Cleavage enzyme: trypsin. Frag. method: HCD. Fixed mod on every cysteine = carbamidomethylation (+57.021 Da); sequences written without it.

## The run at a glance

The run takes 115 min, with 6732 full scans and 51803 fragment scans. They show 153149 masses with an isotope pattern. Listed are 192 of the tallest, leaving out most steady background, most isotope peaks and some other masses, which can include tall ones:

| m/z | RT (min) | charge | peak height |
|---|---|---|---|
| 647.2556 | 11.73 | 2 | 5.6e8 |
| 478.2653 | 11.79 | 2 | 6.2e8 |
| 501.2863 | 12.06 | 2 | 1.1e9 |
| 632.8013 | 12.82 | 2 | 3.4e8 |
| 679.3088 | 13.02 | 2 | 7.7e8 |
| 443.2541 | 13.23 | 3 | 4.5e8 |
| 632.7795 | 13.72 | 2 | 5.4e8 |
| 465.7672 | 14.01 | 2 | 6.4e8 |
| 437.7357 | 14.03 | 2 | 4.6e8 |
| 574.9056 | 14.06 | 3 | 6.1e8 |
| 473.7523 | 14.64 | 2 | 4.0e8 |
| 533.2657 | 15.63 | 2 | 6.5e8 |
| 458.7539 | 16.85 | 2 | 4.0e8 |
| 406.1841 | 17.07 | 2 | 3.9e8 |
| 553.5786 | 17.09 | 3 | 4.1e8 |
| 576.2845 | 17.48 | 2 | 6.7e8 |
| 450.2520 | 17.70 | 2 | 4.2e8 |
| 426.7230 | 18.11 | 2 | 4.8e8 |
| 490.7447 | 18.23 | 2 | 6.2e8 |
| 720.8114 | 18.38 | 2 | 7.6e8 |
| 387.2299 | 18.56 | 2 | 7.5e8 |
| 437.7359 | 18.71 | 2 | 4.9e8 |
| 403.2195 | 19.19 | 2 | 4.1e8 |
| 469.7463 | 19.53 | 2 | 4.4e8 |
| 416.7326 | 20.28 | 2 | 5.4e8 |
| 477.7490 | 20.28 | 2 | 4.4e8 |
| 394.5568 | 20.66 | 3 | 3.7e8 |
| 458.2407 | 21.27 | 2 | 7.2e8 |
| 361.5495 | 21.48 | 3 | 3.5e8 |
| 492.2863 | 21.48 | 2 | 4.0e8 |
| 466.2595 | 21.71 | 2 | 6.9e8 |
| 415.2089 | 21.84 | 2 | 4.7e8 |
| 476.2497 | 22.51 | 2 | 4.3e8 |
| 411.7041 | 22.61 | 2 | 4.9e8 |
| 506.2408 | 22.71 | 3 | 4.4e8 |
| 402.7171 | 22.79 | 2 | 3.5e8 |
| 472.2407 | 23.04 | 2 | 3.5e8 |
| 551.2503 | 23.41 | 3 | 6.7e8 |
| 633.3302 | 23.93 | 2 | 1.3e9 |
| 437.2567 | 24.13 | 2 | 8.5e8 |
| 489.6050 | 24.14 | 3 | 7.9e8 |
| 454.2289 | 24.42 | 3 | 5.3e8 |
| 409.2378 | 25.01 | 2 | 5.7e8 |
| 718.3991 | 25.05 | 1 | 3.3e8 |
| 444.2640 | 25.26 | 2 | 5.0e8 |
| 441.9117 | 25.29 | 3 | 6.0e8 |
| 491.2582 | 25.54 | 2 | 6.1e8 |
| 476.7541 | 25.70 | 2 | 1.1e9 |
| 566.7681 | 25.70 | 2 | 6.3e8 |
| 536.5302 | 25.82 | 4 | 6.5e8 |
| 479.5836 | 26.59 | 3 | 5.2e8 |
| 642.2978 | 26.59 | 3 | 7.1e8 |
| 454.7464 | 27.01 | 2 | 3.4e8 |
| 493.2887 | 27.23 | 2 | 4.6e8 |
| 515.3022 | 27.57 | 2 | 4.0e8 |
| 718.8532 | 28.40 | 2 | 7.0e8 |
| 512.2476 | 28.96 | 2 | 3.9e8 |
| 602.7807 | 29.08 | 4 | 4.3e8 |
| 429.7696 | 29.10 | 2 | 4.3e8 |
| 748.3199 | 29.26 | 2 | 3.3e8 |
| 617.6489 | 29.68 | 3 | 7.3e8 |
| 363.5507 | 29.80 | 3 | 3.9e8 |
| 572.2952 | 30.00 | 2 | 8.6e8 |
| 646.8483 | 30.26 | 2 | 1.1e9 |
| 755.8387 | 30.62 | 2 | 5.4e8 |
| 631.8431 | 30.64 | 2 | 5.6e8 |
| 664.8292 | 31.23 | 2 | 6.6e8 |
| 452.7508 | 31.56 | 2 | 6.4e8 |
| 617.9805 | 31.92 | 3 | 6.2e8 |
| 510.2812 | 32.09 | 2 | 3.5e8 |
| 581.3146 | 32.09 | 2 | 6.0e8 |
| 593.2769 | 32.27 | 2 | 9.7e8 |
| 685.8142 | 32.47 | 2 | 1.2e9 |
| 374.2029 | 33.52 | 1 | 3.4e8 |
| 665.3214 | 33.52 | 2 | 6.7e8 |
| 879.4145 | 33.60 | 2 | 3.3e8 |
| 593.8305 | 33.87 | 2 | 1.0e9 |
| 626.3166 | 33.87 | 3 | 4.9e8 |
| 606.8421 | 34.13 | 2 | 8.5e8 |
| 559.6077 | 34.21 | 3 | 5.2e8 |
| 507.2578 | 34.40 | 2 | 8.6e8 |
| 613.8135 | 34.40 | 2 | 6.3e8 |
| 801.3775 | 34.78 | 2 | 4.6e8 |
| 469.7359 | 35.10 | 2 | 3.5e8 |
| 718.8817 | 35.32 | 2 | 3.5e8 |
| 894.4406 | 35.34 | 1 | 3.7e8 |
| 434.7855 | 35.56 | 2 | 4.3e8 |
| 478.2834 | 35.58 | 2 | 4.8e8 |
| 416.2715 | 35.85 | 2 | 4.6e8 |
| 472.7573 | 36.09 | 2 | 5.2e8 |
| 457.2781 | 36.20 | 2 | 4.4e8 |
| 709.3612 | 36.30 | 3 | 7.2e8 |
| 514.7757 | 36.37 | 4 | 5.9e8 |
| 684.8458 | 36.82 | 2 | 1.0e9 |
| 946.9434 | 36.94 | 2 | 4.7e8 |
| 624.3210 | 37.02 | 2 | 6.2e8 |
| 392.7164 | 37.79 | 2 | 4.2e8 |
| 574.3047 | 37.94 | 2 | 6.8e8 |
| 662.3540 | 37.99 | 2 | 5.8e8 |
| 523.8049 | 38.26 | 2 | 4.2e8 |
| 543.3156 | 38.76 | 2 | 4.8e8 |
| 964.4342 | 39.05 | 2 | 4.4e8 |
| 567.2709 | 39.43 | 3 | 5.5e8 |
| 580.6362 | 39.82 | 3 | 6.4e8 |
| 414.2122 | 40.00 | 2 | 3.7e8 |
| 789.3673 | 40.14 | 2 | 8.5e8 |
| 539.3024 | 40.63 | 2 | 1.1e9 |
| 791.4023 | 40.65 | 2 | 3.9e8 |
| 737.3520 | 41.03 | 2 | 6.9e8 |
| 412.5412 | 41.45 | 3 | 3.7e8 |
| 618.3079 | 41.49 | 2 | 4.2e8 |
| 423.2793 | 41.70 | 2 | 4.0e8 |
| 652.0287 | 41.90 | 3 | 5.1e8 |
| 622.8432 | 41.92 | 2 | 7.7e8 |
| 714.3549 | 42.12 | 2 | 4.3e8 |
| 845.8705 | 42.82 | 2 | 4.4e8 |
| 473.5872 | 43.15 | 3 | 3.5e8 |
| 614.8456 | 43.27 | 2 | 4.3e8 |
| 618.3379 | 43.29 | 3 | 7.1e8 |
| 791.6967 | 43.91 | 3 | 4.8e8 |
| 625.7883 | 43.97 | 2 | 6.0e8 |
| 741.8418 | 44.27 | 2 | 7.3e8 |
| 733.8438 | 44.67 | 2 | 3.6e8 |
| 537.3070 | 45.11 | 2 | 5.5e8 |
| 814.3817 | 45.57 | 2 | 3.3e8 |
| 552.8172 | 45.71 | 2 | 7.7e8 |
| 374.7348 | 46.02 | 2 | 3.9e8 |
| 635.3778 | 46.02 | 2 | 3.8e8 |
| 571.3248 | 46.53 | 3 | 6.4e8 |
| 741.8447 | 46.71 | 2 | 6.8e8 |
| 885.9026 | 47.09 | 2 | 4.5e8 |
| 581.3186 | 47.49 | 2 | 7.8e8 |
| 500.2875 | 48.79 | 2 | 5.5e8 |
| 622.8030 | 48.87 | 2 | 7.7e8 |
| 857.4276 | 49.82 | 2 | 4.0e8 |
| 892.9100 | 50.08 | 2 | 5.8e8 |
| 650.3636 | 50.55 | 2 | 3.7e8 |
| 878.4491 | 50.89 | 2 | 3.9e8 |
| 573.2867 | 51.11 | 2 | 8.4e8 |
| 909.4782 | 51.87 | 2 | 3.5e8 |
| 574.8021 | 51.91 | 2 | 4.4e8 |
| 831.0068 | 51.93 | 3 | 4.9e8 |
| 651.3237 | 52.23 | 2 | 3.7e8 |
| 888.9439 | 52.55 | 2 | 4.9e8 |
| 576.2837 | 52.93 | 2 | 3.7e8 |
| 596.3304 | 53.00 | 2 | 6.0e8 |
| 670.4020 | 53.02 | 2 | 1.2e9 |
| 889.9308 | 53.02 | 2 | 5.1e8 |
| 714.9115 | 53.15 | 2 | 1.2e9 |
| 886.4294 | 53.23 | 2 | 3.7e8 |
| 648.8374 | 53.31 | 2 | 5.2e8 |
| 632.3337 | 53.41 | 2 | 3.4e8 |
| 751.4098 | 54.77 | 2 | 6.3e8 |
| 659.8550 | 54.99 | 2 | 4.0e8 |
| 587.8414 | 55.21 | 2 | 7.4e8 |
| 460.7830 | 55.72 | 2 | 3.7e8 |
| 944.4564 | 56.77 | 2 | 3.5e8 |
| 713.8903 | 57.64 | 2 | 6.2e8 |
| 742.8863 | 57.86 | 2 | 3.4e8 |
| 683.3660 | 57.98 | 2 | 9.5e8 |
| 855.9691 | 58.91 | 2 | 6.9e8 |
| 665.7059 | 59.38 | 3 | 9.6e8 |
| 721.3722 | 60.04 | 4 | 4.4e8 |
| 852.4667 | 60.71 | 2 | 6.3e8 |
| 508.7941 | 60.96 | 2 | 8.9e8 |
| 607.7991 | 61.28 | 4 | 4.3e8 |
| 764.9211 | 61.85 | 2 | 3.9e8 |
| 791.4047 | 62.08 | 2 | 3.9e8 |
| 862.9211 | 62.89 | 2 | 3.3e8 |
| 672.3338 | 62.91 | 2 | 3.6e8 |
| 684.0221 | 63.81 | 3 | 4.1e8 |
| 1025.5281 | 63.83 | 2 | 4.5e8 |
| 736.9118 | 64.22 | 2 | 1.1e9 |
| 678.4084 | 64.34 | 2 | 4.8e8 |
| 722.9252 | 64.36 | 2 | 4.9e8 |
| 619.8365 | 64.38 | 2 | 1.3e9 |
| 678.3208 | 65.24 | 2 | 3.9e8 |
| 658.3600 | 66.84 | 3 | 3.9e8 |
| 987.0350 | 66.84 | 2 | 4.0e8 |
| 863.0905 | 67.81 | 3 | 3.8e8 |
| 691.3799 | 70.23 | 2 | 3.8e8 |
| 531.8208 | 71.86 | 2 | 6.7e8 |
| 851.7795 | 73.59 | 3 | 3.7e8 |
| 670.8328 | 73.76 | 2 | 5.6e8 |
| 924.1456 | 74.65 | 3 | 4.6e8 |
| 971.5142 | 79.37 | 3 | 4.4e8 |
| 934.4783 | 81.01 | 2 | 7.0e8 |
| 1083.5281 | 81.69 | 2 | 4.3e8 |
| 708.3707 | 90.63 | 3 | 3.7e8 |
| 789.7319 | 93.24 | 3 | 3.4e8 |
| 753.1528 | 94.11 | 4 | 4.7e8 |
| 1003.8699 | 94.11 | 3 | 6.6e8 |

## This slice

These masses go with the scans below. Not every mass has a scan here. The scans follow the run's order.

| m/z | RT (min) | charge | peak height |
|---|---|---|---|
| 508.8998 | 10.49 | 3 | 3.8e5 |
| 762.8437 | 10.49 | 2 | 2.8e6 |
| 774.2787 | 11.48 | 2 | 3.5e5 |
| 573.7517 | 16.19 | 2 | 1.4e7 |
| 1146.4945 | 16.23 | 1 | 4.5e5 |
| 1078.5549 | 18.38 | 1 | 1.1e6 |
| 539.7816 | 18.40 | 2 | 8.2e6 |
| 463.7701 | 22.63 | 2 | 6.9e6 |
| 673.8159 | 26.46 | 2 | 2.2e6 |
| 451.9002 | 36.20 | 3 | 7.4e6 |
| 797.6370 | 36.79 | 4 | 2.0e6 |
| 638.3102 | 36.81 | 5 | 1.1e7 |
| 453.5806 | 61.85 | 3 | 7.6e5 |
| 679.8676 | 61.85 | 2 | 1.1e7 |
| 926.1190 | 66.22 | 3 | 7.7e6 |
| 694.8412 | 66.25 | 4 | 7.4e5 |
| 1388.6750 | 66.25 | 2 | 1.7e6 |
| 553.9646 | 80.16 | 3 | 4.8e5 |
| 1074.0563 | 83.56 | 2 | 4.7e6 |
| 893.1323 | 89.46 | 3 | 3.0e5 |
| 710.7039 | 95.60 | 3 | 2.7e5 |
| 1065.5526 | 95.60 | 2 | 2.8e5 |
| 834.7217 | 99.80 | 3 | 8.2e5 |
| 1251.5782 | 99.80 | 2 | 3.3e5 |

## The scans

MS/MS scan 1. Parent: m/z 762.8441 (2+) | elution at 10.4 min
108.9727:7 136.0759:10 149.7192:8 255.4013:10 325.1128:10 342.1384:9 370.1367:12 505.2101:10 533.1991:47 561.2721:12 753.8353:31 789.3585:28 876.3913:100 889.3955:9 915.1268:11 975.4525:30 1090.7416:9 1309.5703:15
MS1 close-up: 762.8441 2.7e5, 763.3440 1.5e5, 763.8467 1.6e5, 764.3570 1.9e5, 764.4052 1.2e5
Leading candidate: QSGNYVSGGNGAGSGGR, good
Ions assigned:
y7: 561.2721
y10: 789.3585
y11: 876.3913
y12: 975.4525
y15: 1309.5703
b4-NH3: 370.1367
b5-NH3: 533.1991
precursor-H2O 2+: 753.8353
immonium Y: 136.0759

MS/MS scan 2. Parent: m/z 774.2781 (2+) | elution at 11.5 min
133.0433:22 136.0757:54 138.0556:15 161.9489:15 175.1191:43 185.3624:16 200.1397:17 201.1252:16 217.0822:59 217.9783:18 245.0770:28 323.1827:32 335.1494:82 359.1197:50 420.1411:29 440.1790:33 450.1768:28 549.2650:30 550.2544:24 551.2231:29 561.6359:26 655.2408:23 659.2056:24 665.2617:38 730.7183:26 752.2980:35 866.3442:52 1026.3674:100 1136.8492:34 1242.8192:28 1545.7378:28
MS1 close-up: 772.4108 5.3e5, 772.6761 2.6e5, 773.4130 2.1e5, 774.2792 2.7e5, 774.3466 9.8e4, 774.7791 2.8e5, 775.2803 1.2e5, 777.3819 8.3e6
Leading candidate: DEGGYCNSNTDCR, firm
Ions assigned:
y1: 175.1191
y2: 335.1494
y3: 450.1768
y4: 551.2231
y5: 665.2617
y6: 752.2980
y7: 866.3442
y8: 1026.3674
b2: 245.0770
b4: 359.1197
a2: 217.0822
immonium C(cam): 133.0433
immonium Y: 136.0757

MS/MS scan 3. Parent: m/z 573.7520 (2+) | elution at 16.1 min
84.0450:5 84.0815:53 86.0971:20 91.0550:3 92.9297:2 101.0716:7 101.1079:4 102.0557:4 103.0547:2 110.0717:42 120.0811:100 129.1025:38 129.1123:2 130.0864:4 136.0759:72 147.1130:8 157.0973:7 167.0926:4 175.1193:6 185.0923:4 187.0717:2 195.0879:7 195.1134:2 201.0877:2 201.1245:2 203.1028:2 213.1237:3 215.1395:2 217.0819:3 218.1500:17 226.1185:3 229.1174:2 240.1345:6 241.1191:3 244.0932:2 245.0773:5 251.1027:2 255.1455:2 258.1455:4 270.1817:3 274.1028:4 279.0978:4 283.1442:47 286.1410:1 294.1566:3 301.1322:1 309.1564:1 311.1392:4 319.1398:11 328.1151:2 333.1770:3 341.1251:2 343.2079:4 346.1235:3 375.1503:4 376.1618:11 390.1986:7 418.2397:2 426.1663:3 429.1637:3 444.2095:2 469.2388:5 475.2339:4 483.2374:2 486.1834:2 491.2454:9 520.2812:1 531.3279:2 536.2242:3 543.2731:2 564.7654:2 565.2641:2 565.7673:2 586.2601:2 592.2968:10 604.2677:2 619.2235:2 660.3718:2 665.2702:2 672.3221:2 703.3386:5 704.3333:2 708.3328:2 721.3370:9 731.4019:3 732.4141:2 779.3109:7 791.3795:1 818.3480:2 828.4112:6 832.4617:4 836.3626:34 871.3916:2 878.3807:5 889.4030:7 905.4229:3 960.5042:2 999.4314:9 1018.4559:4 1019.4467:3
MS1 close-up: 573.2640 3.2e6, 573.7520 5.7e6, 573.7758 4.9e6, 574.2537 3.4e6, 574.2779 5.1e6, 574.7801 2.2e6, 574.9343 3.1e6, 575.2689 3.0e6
Leading candidate: FYDETTGDAK, firm
Ions assigned:
y1: 147.1130
y2: 218.1500
y3: 333.1770
y4: 390.1986
y5: 491.2454
y6: 592.2968
y7: 721.3370
y8: 836.3626
y9: 999.4314
b2: 311.1392
b3: 426.1663
y1-H2O: 129.1025
y1-NH3: 130.0864
y2-NH3: 201.1245
y8-H2O: 818.3480
a2: 283.1442
internal TT-H2O: 185.0923
internal DA: 187.0717
internal TT: 203.1028
internal DE-CO: 217.0819
internal GDA: 244.0932
internal DE: 245.0773
internal YD-CO: 251.1027
internal TGD: 274.1028
internal YD: 279.0978
internal DET-H2O: 328.1151
internal DET: 346.1235
internal TTGD: 375.1503
immonium E-H2O: 84.0450
immonium K-NH3: 84.0815
immonium K: 101.1079
immonium E: 102.0557
immonium F: 120.0811
immonium Y: 136.0759

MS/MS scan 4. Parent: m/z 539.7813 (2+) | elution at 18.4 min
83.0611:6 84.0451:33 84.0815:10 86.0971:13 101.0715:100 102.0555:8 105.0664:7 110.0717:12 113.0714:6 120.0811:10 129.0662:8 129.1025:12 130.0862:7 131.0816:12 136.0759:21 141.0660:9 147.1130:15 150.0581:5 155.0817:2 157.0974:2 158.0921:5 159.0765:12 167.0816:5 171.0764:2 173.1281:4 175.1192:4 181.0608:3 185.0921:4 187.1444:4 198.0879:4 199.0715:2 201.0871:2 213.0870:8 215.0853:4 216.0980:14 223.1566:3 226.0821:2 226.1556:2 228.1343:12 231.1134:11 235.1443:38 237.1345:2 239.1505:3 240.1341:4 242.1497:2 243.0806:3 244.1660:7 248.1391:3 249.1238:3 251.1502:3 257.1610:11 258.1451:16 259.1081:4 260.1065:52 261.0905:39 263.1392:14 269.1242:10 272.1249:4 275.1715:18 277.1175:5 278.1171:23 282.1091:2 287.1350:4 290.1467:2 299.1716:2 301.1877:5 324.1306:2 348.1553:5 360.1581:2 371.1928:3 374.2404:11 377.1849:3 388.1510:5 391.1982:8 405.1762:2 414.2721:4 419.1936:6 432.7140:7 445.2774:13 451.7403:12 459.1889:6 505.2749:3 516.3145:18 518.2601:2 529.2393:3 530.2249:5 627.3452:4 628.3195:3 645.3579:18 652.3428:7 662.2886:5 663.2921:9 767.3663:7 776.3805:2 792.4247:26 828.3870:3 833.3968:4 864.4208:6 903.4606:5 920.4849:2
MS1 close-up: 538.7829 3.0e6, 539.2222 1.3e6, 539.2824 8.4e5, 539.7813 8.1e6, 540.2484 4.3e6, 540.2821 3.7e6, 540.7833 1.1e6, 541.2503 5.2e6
Leading candidate: ASQFEAAVQK, firm
Ions assigned:
y1: 147.1130
y2: 275.1715
y3: 374.2404
y4: 445.2774
y5: 516.3145
y6: 645.3579
y7: 792.4247
y8: 920.4849
b2: 159.0765
b3: 287.1350
y1-H2O: 129.1025
y1-NH3: 130.0862
y2-H2O: 257.1610
y2-NH3: 258.1451
y6-H2O: 627.3452
y8-NH3: 903.4606
y8-H2O 2+: 451.7403
b2-H2O: 141.0660
b3-H2O: 269.1242
a2: 131.0816
internal AAV: 242.1497
internal EAA: 272.1249
internal AVQ: 299.1716
internal FEA: 348.1553
internal EAAV: 371.1928
internal QFE: 405.1762
internal FEAA: 419.1936
immonium E-H2O: 84.0451
immonium K-NH3: 84.0815
immonium Q: 101.0715
immonium E: 102.0555
immonium F: 120.0811
Probable co-eluting peptide: GASPDFTQTR (2+, m/z 540.26): b2 129.0662, y1 175.1192, b3 216.0980, y4 505.2749, y5 652.3428, y6 767.3663, y7 864.4208

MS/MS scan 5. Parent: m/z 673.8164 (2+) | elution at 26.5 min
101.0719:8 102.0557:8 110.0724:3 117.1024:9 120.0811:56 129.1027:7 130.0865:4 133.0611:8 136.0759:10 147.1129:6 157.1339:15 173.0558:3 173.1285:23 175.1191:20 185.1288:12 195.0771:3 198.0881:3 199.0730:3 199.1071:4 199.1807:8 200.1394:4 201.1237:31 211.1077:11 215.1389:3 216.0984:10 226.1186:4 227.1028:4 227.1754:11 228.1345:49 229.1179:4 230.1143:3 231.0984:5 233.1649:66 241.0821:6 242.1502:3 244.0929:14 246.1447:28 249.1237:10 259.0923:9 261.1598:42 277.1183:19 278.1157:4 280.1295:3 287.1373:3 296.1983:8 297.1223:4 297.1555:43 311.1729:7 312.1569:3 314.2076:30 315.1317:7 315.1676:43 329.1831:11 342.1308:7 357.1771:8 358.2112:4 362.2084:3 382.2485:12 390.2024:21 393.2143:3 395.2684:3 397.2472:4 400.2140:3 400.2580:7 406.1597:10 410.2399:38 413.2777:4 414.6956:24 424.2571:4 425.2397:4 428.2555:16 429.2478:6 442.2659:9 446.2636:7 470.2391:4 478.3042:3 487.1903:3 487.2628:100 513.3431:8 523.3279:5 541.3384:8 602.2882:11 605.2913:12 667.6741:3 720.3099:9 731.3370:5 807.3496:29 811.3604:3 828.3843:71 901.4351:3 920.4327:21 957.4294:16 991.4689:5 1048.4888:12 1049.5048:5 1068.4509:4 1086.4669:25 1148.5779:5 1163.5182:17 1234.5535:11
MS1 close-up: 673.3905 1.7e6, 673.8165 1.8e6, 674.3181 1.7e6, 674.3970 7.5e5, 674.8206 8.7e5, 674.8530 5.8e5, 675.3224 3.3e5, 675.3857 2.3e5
Leading candidate: IFEEPEDPQSR, firm
Ions assigned:
y1: 175.1191
y4: 487.2628
y5: 602.2882
y6: 731.3370
y7: 828.3843
y7 2+: 414.6956
y9: 1086.4669
b2: 261.1598
b3: 390.2024
y4-NH3: 470.2391
y7-NH3: 811.3604
b9-NH3: 1068.4509
a2: 233.1649
a3: 362.2084
internal PED: 342.1308
internal FEE: 406.1597
immonium Q: 101.0719
immonium E: 102.0557
immonium F: 120.0811

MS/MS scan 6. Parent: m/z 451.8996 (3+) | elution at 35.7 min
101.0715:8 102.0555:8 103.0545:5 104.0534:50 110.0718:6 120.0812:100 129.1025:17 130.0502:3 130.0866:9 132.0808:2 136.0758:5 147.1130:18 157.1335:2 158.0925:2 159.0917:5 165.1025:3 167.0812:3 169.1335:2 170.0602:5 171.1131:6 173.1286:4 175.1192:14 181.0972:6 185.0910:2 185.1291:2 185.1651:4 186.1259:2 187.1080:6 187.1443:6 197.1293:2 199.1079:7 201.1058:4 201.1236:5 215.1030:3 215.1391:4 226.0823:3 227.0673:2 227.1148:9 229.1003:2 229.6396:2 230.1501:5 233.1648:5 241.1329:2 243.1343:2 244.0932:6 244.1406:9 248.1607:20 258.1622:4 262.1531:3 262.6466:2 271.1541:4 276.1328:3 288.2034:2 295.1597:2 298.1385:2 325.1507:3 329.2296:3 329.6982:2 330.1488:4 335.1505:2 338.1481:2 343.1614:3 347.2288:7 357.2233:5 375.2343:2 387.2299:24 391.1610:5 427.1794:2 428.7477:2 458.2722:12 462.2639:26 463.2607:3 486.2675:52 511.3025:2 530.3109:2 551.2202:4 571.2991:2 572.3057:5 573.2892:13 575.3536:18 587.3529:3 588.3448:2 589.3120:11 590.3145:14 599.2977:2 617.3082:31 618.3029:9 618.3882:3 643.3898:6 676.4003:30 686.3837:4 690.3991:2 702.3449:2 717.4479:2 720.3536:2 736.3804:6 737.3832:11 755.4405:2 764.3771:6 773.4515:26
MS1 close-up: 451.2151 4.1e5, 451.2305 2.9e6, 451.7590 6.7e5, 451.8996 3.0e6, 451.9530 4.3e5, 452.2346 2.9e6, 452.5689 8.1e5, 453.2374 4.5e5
Leading candidate: SRLEMFQDVTK, firm
Ions assigned:
y1: 147.1130
y2: 248.1607
y3: 347.2288
y5: 590.3145
y6: 737.3832
b2: 244.1406
b3: 357.2233
b4: 486.2675
b5: 617.3082
b6: 764.3771
y1-H2O: 129.1025
y1-NH3: 130.0866
y2-H2O: 230.1501
y5-H2O: 572.3057
y5-NH3: 573.2892
y6-NH3: 720.3536
b2-NH3: 227.1148
b5-H2O: 599.2977
a3: 329.2296
a4: 458.2722
a5: 589.3120
a6: 736.3804
internal VT-CO: 173.1286
internal DV-CO: 187.1080
internal VT: 201.1236
internal DV: 215.1030
internal LE-CO: 215.1391
internal LE: 243.1343
internal QD: 244.0932
internal FQ: 276.1328
internal QDV: 343.1614
internal FQD: 391.1610
immonium Q: 101.0715
immonium E: 102.0555
immonium M: 104.0534
immonium F: 120.0812
Probable co-eluting peptide: MPTISSIR (2+, m/z 452.75): y1 175.1192, b2 229.1003, y2 288.2034, b3 330.1488, y3 375.2343, y4 462.2639, y5 575.3536, y6 676.4003, y7 773.4515

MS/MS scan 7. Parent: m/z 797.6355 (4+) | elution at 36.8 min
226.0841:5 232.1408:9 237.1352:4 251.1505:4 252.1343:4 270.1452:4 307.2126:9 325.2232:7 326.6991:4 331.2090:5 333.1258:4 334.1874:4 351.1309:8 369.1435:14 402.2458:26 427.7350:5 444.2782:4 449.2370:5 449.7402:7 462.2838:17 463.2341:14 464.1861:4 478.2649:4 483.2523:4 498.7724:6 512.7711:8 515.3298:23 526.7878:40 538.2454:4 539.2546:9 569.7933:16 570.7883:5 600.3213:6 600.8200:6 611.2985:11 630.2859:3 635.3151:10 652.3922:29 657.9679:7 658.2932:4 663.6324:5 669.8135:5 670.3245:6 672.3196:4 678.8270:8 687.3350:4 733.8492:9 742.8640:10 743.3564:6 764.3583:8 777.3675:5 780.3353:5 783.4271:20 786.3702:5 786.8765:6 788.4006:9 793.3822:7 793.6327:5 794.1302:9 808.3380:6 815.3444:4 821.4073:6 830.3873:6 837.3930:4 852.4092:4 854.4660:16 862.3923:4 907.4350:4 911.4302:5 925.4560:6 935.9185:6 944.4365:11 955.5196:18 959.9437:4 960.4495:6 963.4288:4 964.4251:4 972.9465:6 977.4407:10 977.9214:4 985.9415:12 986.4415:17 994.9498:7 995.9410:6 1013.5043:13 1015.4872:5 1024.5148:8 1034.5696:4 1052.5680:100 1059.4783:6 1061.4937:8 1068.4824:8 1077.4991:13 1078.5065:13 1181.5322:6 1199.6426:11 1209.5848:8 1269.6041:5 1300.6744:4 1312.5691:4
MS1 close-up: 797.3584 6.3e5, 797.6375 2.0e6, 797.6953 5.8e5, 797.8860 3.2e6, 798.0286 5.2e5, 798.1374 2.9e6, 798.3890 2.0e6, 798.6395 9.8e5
Leading candidate: KPVHPNDHVNMSQSSNDTFPTAMHIAVGR, firm
Ions assigned:
y2: 232.1408
y3: 331.2090
y4: 402.2458
y5: 515.3298
y6: 652.3922
y6 2+: 326.6991
y7: 783.4271
y8: 854.4660
y8 2+: 427.7350
y9: 955.5196
y9 2+: 478.2649
y10: 1052.5680
y10 2+: 526.7878
y11: 1199.6426
y11 2+: 600.3213
y12: 1300.6744
y16 2+: 852.4092
y17 3+: 611.2985
y18 2+: 959.9437
b3: 325.2232
b4: 462.2838
b7: 788.4006
b8: 925.4560
b8 2+: 463.2341
b9: 1024.5148
b9 2+: 512.7711
b10 2+: 569.7933
b11: 1269.6041
b11 2+: 635.3151
b12 2+: 678.8270
b13 2+: 742.8640
b14 2+: 786.3702
b17 2+: 944.4365
b18 2+: 994.9498
b18 3+: 663.6324
b19 2+: 1068.4824
y10-H2O: 1034.5696
y17-H2O 2+: 907.4350
b3-H2O: 307.2126
b4-H2O: 444.2782
b12-H2O 2+: 669.8135
b12-NH3 2+: 670.3245
b13-H2O 2+: 733.8492
b14-H2O 2+: 777.3675
b17-NH3 2+: 935.9185
b18-H2O 2+: 985.9415
b18-NH3 2+: 986.4415
b19-H2O 2+: 1059.4783
precursor-NH3 4+: 793.3822
internal VH: 237.1352
internal HI: 251.1505
internal PTA-H2O: 252.1343
internal PTA: 270.1452
internal PVH: 334.1874
internal HPND: 464.1861
internal PTAMH: 538.2454
y11 2+ M+1: 600.8200
b14 2+ M+1: 786.8765
precursor-NH3 4+ M+1: 793.6327
y18 2+ M+1: 960.4495

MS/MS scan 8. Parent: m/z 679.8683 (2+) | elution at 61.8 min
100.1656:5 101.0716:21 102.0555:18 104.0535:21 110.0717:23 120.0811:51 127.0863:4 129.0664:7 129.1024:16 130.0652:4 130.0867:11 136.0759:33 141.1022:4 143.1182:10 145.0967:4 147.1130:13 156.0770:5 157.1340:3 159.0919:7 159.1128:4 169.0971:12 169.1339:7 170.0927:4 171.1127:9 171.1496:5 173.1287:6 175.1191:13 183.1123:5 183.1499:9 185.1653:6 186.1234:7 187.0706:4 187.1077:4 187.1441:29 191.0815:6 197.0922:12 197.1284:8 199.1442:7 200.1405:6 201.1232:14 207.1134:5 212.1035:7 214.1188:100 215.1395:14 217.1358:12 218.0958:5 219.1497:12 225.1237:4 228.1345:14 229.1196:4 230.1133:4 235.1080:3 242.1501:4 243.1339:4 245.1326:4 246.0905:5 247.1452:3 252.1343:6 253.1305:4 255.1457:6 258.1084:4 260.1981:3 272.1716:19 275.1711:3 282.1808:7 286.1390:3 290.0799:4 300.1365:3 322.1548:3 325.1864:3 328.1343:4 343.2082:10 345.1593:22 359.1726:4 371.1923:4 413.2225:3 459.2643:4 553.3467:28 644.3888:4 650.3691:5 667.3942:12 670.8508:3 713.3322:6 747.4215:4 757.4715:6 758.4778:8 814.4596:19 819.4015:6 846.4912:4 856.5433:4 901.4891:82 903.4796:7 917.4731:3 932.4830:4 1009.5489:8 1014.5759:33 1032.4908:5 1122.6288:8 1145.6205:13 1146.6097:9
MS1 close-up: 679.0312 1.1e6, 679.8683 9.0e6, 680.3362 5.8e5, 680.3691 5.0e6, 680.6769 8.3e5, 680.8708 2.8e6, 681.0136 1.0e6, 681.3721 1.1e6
Leading candidate: VNMISFNPIAPR, firm
Ions assigned:
y1: 175.1191
y2: 272.1716
y3: 343.2082
y5: 553.3467
y6: 667.3942
y7: 814.4596
y8: 901.4891
y9: 1014.5759
y10: 1145.6205
b2: 214.1188
b3: 345.1593
y2-NH3: 255.1457
y6-NH3: 650.3691
b2-NH3: 197.0922
b3-NH3: 328.1343
a2: 186.1234
internal AP-CO: 141.1022
internal AP: 169.0971
internal IS-CO: 173.1287
internal IS-H2O: 183.1123
internal IS: 201.1232
internal SF-CO: 207.1134
internal NP: 212.1035
internal MI-CO: 217.1358
internal NM-CO: 218.0958
internal SF: 235.1080
internal MI: 245.1326
internal NM: 246.0905
internal PIA: 282.1808
internal NPI: 325.1864
internal NMI: 359.1726
immonium M: 104.0535
immonium F: 120.0811

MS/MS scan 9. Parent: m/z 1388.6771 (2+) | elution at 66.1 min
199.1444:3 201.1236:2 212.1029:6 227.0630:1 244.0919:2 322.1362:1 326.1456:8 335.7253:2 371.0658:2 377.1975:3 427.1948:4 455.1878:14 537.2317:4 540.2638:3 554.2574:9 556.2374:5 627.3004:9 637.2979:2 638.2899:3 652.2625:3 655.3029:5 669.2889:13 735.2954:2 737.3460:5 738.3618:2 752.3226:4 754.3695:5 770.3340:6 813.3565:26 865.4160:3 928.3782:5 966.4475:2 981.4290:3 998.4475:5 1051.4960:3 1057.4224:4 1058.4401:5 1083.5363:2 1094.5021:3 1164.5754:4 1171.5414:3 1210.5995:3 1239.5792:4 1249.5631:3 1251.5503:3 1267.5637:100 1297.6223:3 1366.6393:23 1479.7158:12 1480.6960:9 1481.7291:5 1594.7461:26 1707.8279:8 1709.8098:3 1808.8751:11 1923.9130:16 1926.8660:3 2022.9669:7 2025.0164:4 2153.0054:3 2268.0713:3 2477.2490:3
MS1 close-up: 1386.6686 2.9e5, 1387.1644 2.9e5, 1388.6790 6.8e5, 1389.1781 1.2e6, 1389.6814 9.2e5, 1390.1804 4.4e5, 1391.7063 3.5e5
Leading candidate: VVTPNNEVDTIDIVPIEDGESYAMR, firm
Ions assigned:
y3: 377.1975
y4: 540.2638
y5: 627.3004
y7: 813.3565
y8: 928.3782
y9: 1057.4224
y11: 1267.5637
y12: 1366.6393
y13: 1479.7158
y14: 1594.7461
y15: 1707.8279
y16: 1808.8751
y17: 1923.9130
y18: 2022.9669
b2: 199.1444
b7: 754.3695
b12: 1297.6223
y11-H2O: 1249.5631
b7-NH3: 737.3460
b10-H2O: 1051.4960
b11-H2O: 1164.5754
internal VT: 201.1236
internal PN: 212.1029
internal NE: 244.0919
internal PNN: 326.1456
internal TPNN: 427.1948
internal PNNE: 455.1878
internal PNNEV: 554.2574
internal PNNEVD: 669.2889

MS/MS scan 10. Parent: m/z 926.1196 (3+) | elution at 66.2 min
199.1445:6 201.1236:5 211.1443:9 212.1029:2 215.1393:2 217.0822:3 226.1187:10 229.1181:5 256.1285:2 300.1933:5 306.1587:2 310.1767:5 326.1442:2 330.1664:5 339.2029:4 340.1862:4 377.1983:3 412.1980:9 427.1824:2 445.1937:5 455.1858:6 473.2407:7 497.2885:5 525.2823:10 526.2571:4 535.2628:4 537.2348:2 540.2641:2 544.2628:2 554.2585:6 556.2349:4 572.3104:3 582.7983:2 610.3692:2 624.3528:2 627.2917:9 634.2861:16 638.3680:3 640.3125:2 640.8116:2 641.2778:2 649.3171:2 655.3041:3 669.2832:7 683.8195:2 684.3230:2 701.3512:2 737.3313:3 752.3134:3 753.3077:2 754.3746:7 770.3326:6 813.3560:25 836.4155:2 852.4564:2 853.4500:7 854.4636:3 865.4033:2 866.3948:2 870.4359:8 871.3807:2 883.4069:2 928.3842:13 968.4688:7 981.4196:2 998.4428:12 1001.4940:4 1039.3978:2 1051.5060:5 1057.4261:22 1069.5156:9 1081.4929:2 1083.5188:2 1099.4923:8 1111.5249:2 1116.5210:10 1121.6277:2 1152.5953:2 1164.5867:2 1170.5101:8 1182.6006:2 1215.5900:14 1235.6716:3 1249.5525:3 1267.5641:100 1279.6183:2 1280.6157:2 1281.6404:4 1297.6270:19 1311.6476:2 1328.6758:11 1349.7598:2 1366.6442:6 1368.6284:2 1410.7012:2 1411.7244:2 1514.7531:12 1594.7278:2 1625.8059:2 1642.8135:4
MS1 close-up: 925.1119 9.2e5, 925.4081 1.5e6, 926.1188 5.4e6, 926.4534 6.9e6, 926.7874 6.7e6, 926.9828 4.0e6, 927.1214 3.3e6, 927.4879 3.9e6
Same neutral mass as scan 9, at another charge and at about the same time. Recurring here: that scan's b12, y3, y4, y5, y7, y8, y9 and y11.
Leading candidate: VVTPNNEVDTIDIVPIEDGESYAMR, firm
Ions assigned:
y2: 306.1587
y3: 377.1983
y4: 540.2641
y5: 627.2917
y7: 813.3560
y8: 928.3842
y9: 1057.4261
y10: 1170.5101
y11: 1267.5641
y11 2+: 634.2861
y12 2+: 683.8195
b2: 199.1445
b3: 300.1933
b7: 754.3746
b8: 853.4500
b9: 968.4688
b10: 1069.5156
b11: 1182.6006
b12: 1297.6270
b13: 1410.7012
y11-H2O: 1249.5525
b8-NH3: 836.4155
b10-H2O: 1051.5060
b11-H2O: 1164.5867
b12-H2O: 1279.6183
internal VT: 201.1236
internal PI: 211.1443
internal PN: 212.1029
internal TI: 215.1393
internal DT: 217.0822
internal EV: 229.1181
internal PNN: 326.1442
internal DTI: 330.1664
internal PIE: 340.1862
internal EVDT: 445.1937
internal PNNE: 455.1858
internal PNNEV: 554.2585
internal PIEDGE: 641.2778
internal PNNEVD: 669.2832
y12 2+ M+1: 684.3230
b12-H2O M+1: 1280.6157

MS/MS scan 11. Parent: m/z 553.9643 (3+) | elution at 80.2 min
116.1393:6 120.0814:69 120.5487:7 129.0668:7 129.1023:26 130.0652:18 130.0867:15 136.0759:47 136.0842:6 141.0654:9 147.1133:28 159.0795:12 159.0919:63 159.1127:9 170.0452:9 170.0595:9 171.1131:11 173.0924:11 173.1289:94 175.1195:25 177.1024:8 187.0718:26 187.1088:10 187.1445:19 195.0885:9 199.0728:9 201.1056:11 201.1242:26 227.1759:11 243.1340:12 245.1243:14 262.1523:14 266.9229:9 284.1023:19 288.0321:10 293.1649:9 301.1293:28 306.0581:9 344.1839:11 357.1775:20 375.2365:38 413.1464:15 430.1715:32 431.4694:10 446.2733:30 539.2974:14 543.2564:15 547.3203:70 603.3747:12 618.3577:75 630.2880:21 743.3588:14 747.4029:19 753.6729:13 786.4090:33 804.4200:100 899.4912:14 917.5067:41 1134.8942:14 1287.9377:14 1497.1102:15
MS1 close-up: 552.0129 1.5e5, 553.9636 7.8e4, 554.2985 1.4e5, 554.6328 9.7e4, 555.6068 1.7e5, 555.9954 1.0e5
Leading candidate: TVWNELIGEATALSR, firm
Ions assigned:
y1: 175.1195
y2: 262.1523
y3: 375.2365
y4: 446.2733
y5: 547.3203
y6: 618.3577
y7: 747.4029
y8: 804.4200
y9: 917.5067
b2: 201.1242
b5: 630.2880
y2-NH3: 245.1243
y8-H2O: 786.4090
y9-H2O: 899.4912
a2: 173.1289
internal IG: 171.1131
internal AT: 173.0924
internal GE: 187.0718
internal LI: 227.1759
internal EL: 243.1340
internal WN: 301.1293
internal NEL: 357.1775
internal WNE: 430.1715
internal WNEL: 543.2564
immonium W: 159.0919

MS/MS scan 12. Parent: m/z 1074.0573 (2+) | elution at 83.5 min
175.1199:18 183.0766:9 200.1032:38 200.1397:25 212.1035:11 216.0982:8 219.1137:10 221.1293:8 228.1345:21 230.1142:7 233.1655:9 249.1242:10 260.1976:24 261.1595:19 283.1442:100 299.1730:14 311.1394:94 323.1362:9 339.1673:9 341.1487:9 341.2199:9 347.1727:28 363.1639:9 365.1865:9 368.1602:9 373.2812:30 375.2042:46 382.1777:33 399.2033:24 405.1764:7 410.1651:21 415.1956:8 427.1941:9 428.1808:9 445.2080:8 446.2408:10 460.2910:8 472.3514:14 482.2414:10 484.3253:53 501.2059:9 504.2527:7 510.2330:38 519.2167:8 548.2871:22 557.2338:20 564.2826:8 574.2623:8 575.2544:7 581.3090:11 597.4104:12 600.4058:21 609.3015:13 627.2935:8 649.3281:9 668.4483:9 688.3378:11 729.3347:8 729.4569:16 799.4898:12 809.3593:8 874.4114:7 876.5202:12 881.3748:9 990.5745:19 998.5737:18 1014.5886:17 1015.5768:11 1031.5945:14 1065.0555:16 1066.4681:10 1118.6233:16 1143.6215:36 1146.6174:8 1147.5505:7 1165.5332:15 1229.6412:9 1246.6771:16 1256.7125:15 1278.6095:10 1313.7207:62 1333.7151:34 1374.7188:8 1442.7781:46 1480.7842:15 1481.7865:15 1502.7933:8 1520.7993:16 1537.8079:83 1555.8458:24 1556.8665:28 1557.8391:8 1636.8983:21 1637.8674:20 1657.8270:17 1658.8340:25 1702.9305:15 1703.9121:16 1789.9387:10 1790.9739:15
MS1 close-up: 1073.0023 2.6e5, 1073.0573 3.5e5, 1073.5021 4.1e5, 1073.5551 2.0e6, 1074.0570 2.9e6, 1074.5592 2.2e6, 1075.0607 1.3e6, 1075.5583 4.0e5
Leading candidate: QTQSFLEGIESQMALPVLR, good
Ions assigned:
y1: 175.1199
y4: 484.3253
y5: 597.4104
y6: 668.4483
y7: 799.4898
y9: 1014.5886
y10: 1143.6215
y11: 1256.7125
y12: 1313.7207
y13: 1442.7781
y14: 1555.8458
y15: 1702.9305
y16: 1789.9387
b2: 230.1142
b4: 445.2080
b2-H2O: 212.1035
b3-NH3: 341.1487
b4-H2O: 427.1941
b4-NH3: 428.1808
b5-H2O: 574.2623
b5-NH3: 575.2544
b6-NH3: 688.3378
precursor-H2O 2+: 1065.0555
Probable co-eluting peptide: YFAQVGFSQQNFEQVILK (2+, m/z 1073.55): y2 260.1976, b2 311.1394, y3 373.2812, b3 382.1777, y4 472.3514, b4 510.2330, b5 609.3015, y6 729.4569, y7 876.5202, y9 1118.6233, y10 1246.6771, y11 1333.7151, y12 1480.7842, y13 1537.8079

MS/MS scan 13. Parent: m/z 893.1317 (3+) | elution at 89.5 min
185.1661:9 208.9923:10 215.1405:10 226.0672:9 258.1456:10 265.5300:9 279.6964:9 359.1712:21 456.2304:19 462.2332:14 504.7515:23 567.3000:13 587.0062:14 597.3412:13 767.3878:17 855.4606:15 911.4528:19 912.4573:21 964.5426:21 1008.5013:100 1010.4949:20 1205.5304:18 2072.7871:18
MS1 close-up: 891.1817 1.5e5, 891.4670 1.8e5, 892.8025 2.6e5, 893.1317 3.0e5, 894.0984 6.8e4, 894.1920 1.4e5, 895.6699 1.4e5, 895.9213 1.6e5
Leading candidate: FTNIFNLPFNYLALPPPQEESPK at M+1, tentative
Ions assigned:
y6 2+: 359.1712
y8: 911.4528
y8 2+: 456.2304
y9: 1008.5013
y9 2+: 504.7515
internal NYLA: 462.2332
y8 M+1: 912.4573

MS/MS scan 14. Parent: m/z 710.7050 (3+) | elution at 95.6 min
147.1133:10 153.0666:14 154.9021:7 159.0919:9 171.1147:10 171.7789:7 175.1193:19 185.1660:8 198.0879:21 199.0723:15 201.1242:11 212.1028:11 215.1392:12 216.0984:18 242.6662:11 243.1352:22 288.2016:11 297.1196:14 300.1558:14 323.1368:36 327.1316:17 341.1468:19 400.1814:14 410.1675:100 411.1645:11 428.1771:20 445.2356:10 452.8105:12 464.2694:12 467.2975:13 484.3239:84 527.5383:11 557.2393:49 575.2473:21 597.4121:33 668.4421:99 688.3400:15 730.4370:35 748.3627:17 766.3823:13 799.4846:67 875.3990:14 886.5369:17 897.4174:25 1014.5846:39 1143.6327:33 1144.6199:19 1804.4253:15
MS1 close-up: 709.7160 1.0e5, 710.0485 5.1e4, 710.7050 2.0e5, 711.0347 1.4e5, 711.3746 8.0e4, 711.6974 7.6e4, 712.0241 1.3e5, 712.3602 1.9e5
Relative to scan 12, this peptide measures about 17.01 Da lighter. The peaks in common include scan 12's y1, y4, y5, y6, y7, y9 and y10.
Leading candidate: (pyro)-QTQSFLEGIESQMALPVLR, firm
Ions assigned:
y1: 175.1193
y2: 288.2016
y4: 484.3239
y4 2+: 242.6662
y5: 597.4121
y6: 668.4421
y7: 799.4846
y8 2+: 464.2694
y9: 1014.5846
y10: 1143.6327
b3: 341.1468
b4: 428.1771
b5: 575.2473
b6: 688.3400
y4-NH3: 467.2975
b3-H2O: 323.1368
b4-H2O: 410.1675
b5-H2O: 557.2393
a4: 400.1814
internal GI: 171.1147
internal QS-H2O: 198.0879
internal LE-CO: 215.1392
internal QS: 216.0984
internal LE: 243.1352
internal LEG: 300.1558

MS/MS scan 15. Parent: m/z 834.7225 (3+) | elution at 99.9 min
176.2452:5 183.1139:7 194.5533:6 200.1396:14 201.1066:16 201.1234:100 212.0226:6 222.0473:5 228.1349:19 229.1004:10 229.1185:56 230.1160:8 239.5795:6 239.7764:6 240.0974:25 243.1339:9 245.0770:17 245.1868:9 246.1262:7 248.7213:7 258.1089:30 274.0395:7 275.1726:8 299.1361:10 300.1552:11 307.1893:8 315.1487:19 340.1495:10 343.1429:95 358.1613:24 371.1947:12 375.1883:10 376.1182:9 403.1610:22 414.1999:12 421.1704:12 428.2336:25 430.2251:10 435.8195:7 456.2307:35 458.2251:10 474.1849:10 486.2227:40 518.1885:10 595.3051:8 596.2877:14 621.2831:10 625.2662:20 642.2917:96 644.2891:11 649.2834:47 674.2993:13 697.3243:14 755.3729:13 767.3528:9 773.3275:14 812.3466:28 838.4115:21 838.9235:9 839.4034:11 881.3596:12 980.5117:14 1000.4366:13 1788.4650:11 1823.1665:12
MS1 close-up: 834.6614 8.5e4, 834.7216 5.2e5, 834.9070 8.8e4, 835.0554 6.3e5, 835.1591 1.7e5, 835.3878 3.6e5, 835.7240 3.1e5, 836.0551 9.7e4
Leading candidate: DIEQYYSTQIDEMPMNIADII, good
Ions assigned:
y2: 245.1868
b2: 229.1185
b3: 358.1613
b4: 486.2227
b5: 649.2834
b6: 812.3466
b8: 1000.4366
b3-H2O: 340.1495
a2: 201.1234
a4: 458.2251
internal IAD: 300.1552
internal PMN: 343.1429
internal IEQ: 371.1947
internal DEM: 376.1182
internal EQY-H2O: 403.1610
internal NIAD: 414.1999
internal EQY: 421.1704
internal PMNI: 456.2307
internal MPMN: 474.1849
internal PMNIAD: 642.2917

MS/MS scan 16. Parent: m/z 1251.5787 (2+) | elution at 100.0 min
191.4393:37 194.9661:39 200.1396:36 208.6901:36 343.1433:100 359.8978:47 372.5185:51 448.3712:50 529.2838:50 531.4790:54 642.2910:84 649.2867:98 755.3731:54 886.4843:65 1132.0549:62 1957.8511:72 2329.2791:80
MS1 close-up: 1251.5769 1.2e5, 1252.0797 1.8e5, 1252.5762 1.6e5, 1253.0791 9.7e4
Leading candidate: DIEQYYSTQIDEMPMNIADII, tentative
Ions assigned:
y8: 886.4843
b5: 649.2867

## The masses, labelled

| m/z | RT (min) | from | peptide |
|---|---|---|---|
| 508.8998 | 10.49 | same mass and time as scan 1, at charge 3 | QSGNYVSGGNGAGSGGR |
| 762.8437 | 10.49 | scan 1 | QSGNYVSGGNGAGSGGR |
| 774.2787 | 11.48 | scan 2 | DEGGYCNSNTDCR |
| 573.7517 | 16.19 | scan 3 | FYDETTGDAK |
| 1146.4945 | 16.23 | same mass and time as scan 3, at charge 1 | FYDETTGDAK |
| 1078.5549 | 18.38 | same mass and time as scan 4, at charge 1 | ASQFEAAVQK |
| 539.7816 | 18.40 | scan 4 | ASQFEAAVQK |
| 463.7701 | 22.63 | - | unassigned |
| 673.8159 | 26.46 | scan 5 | IFEEPEDPQSR |
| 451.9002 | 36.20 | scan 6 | SRLEMFQDVTK |
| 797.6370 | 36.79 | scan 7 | KPVHPNDHVNMSQSSNDTFPTAMHIAVGR |
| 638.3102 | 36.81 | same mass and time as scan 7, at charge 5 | KPVHPNDHVNMSQSSNDTFPTAMHIAVGR |
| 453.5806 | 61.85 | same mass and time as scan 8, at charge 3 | VNMISFNPIAPR |
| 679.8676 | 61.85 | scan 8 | VNMISFNPIAPR |
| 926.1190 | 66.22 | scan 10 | VVTPNNEVDTIDIVPIEDGESYAMR |
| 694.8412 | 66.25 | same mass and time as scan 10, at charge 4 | VVTPNNEVDTIDIVPIEDGESYAMR |
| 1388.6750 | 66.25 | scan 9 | VVTPNNEVDTIDIVPIEDGESYAMR |
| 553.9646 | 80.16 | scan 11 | TVWNELIGEATALSR |
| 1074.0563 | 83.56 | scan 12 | QTQSFLEGIESQMALPVLR |
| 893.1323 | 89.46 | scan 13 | FTNIFNLPFNYLALPPPQEESPK at M+1 (uncertain) |
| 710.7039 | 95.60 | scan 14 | (pyro)-QTQSFLEGIESQMALPVLR |
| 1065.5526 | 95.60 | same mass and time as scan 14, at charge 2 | (pyro)-QTQSFLEGIESQMALPVLR |
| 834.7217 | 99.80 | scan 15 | DIEQYYSTQIDEMPMNIADII |
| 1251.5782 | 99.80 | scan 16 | DIEQYYSTQIDEMPMNIADII (uncertain) |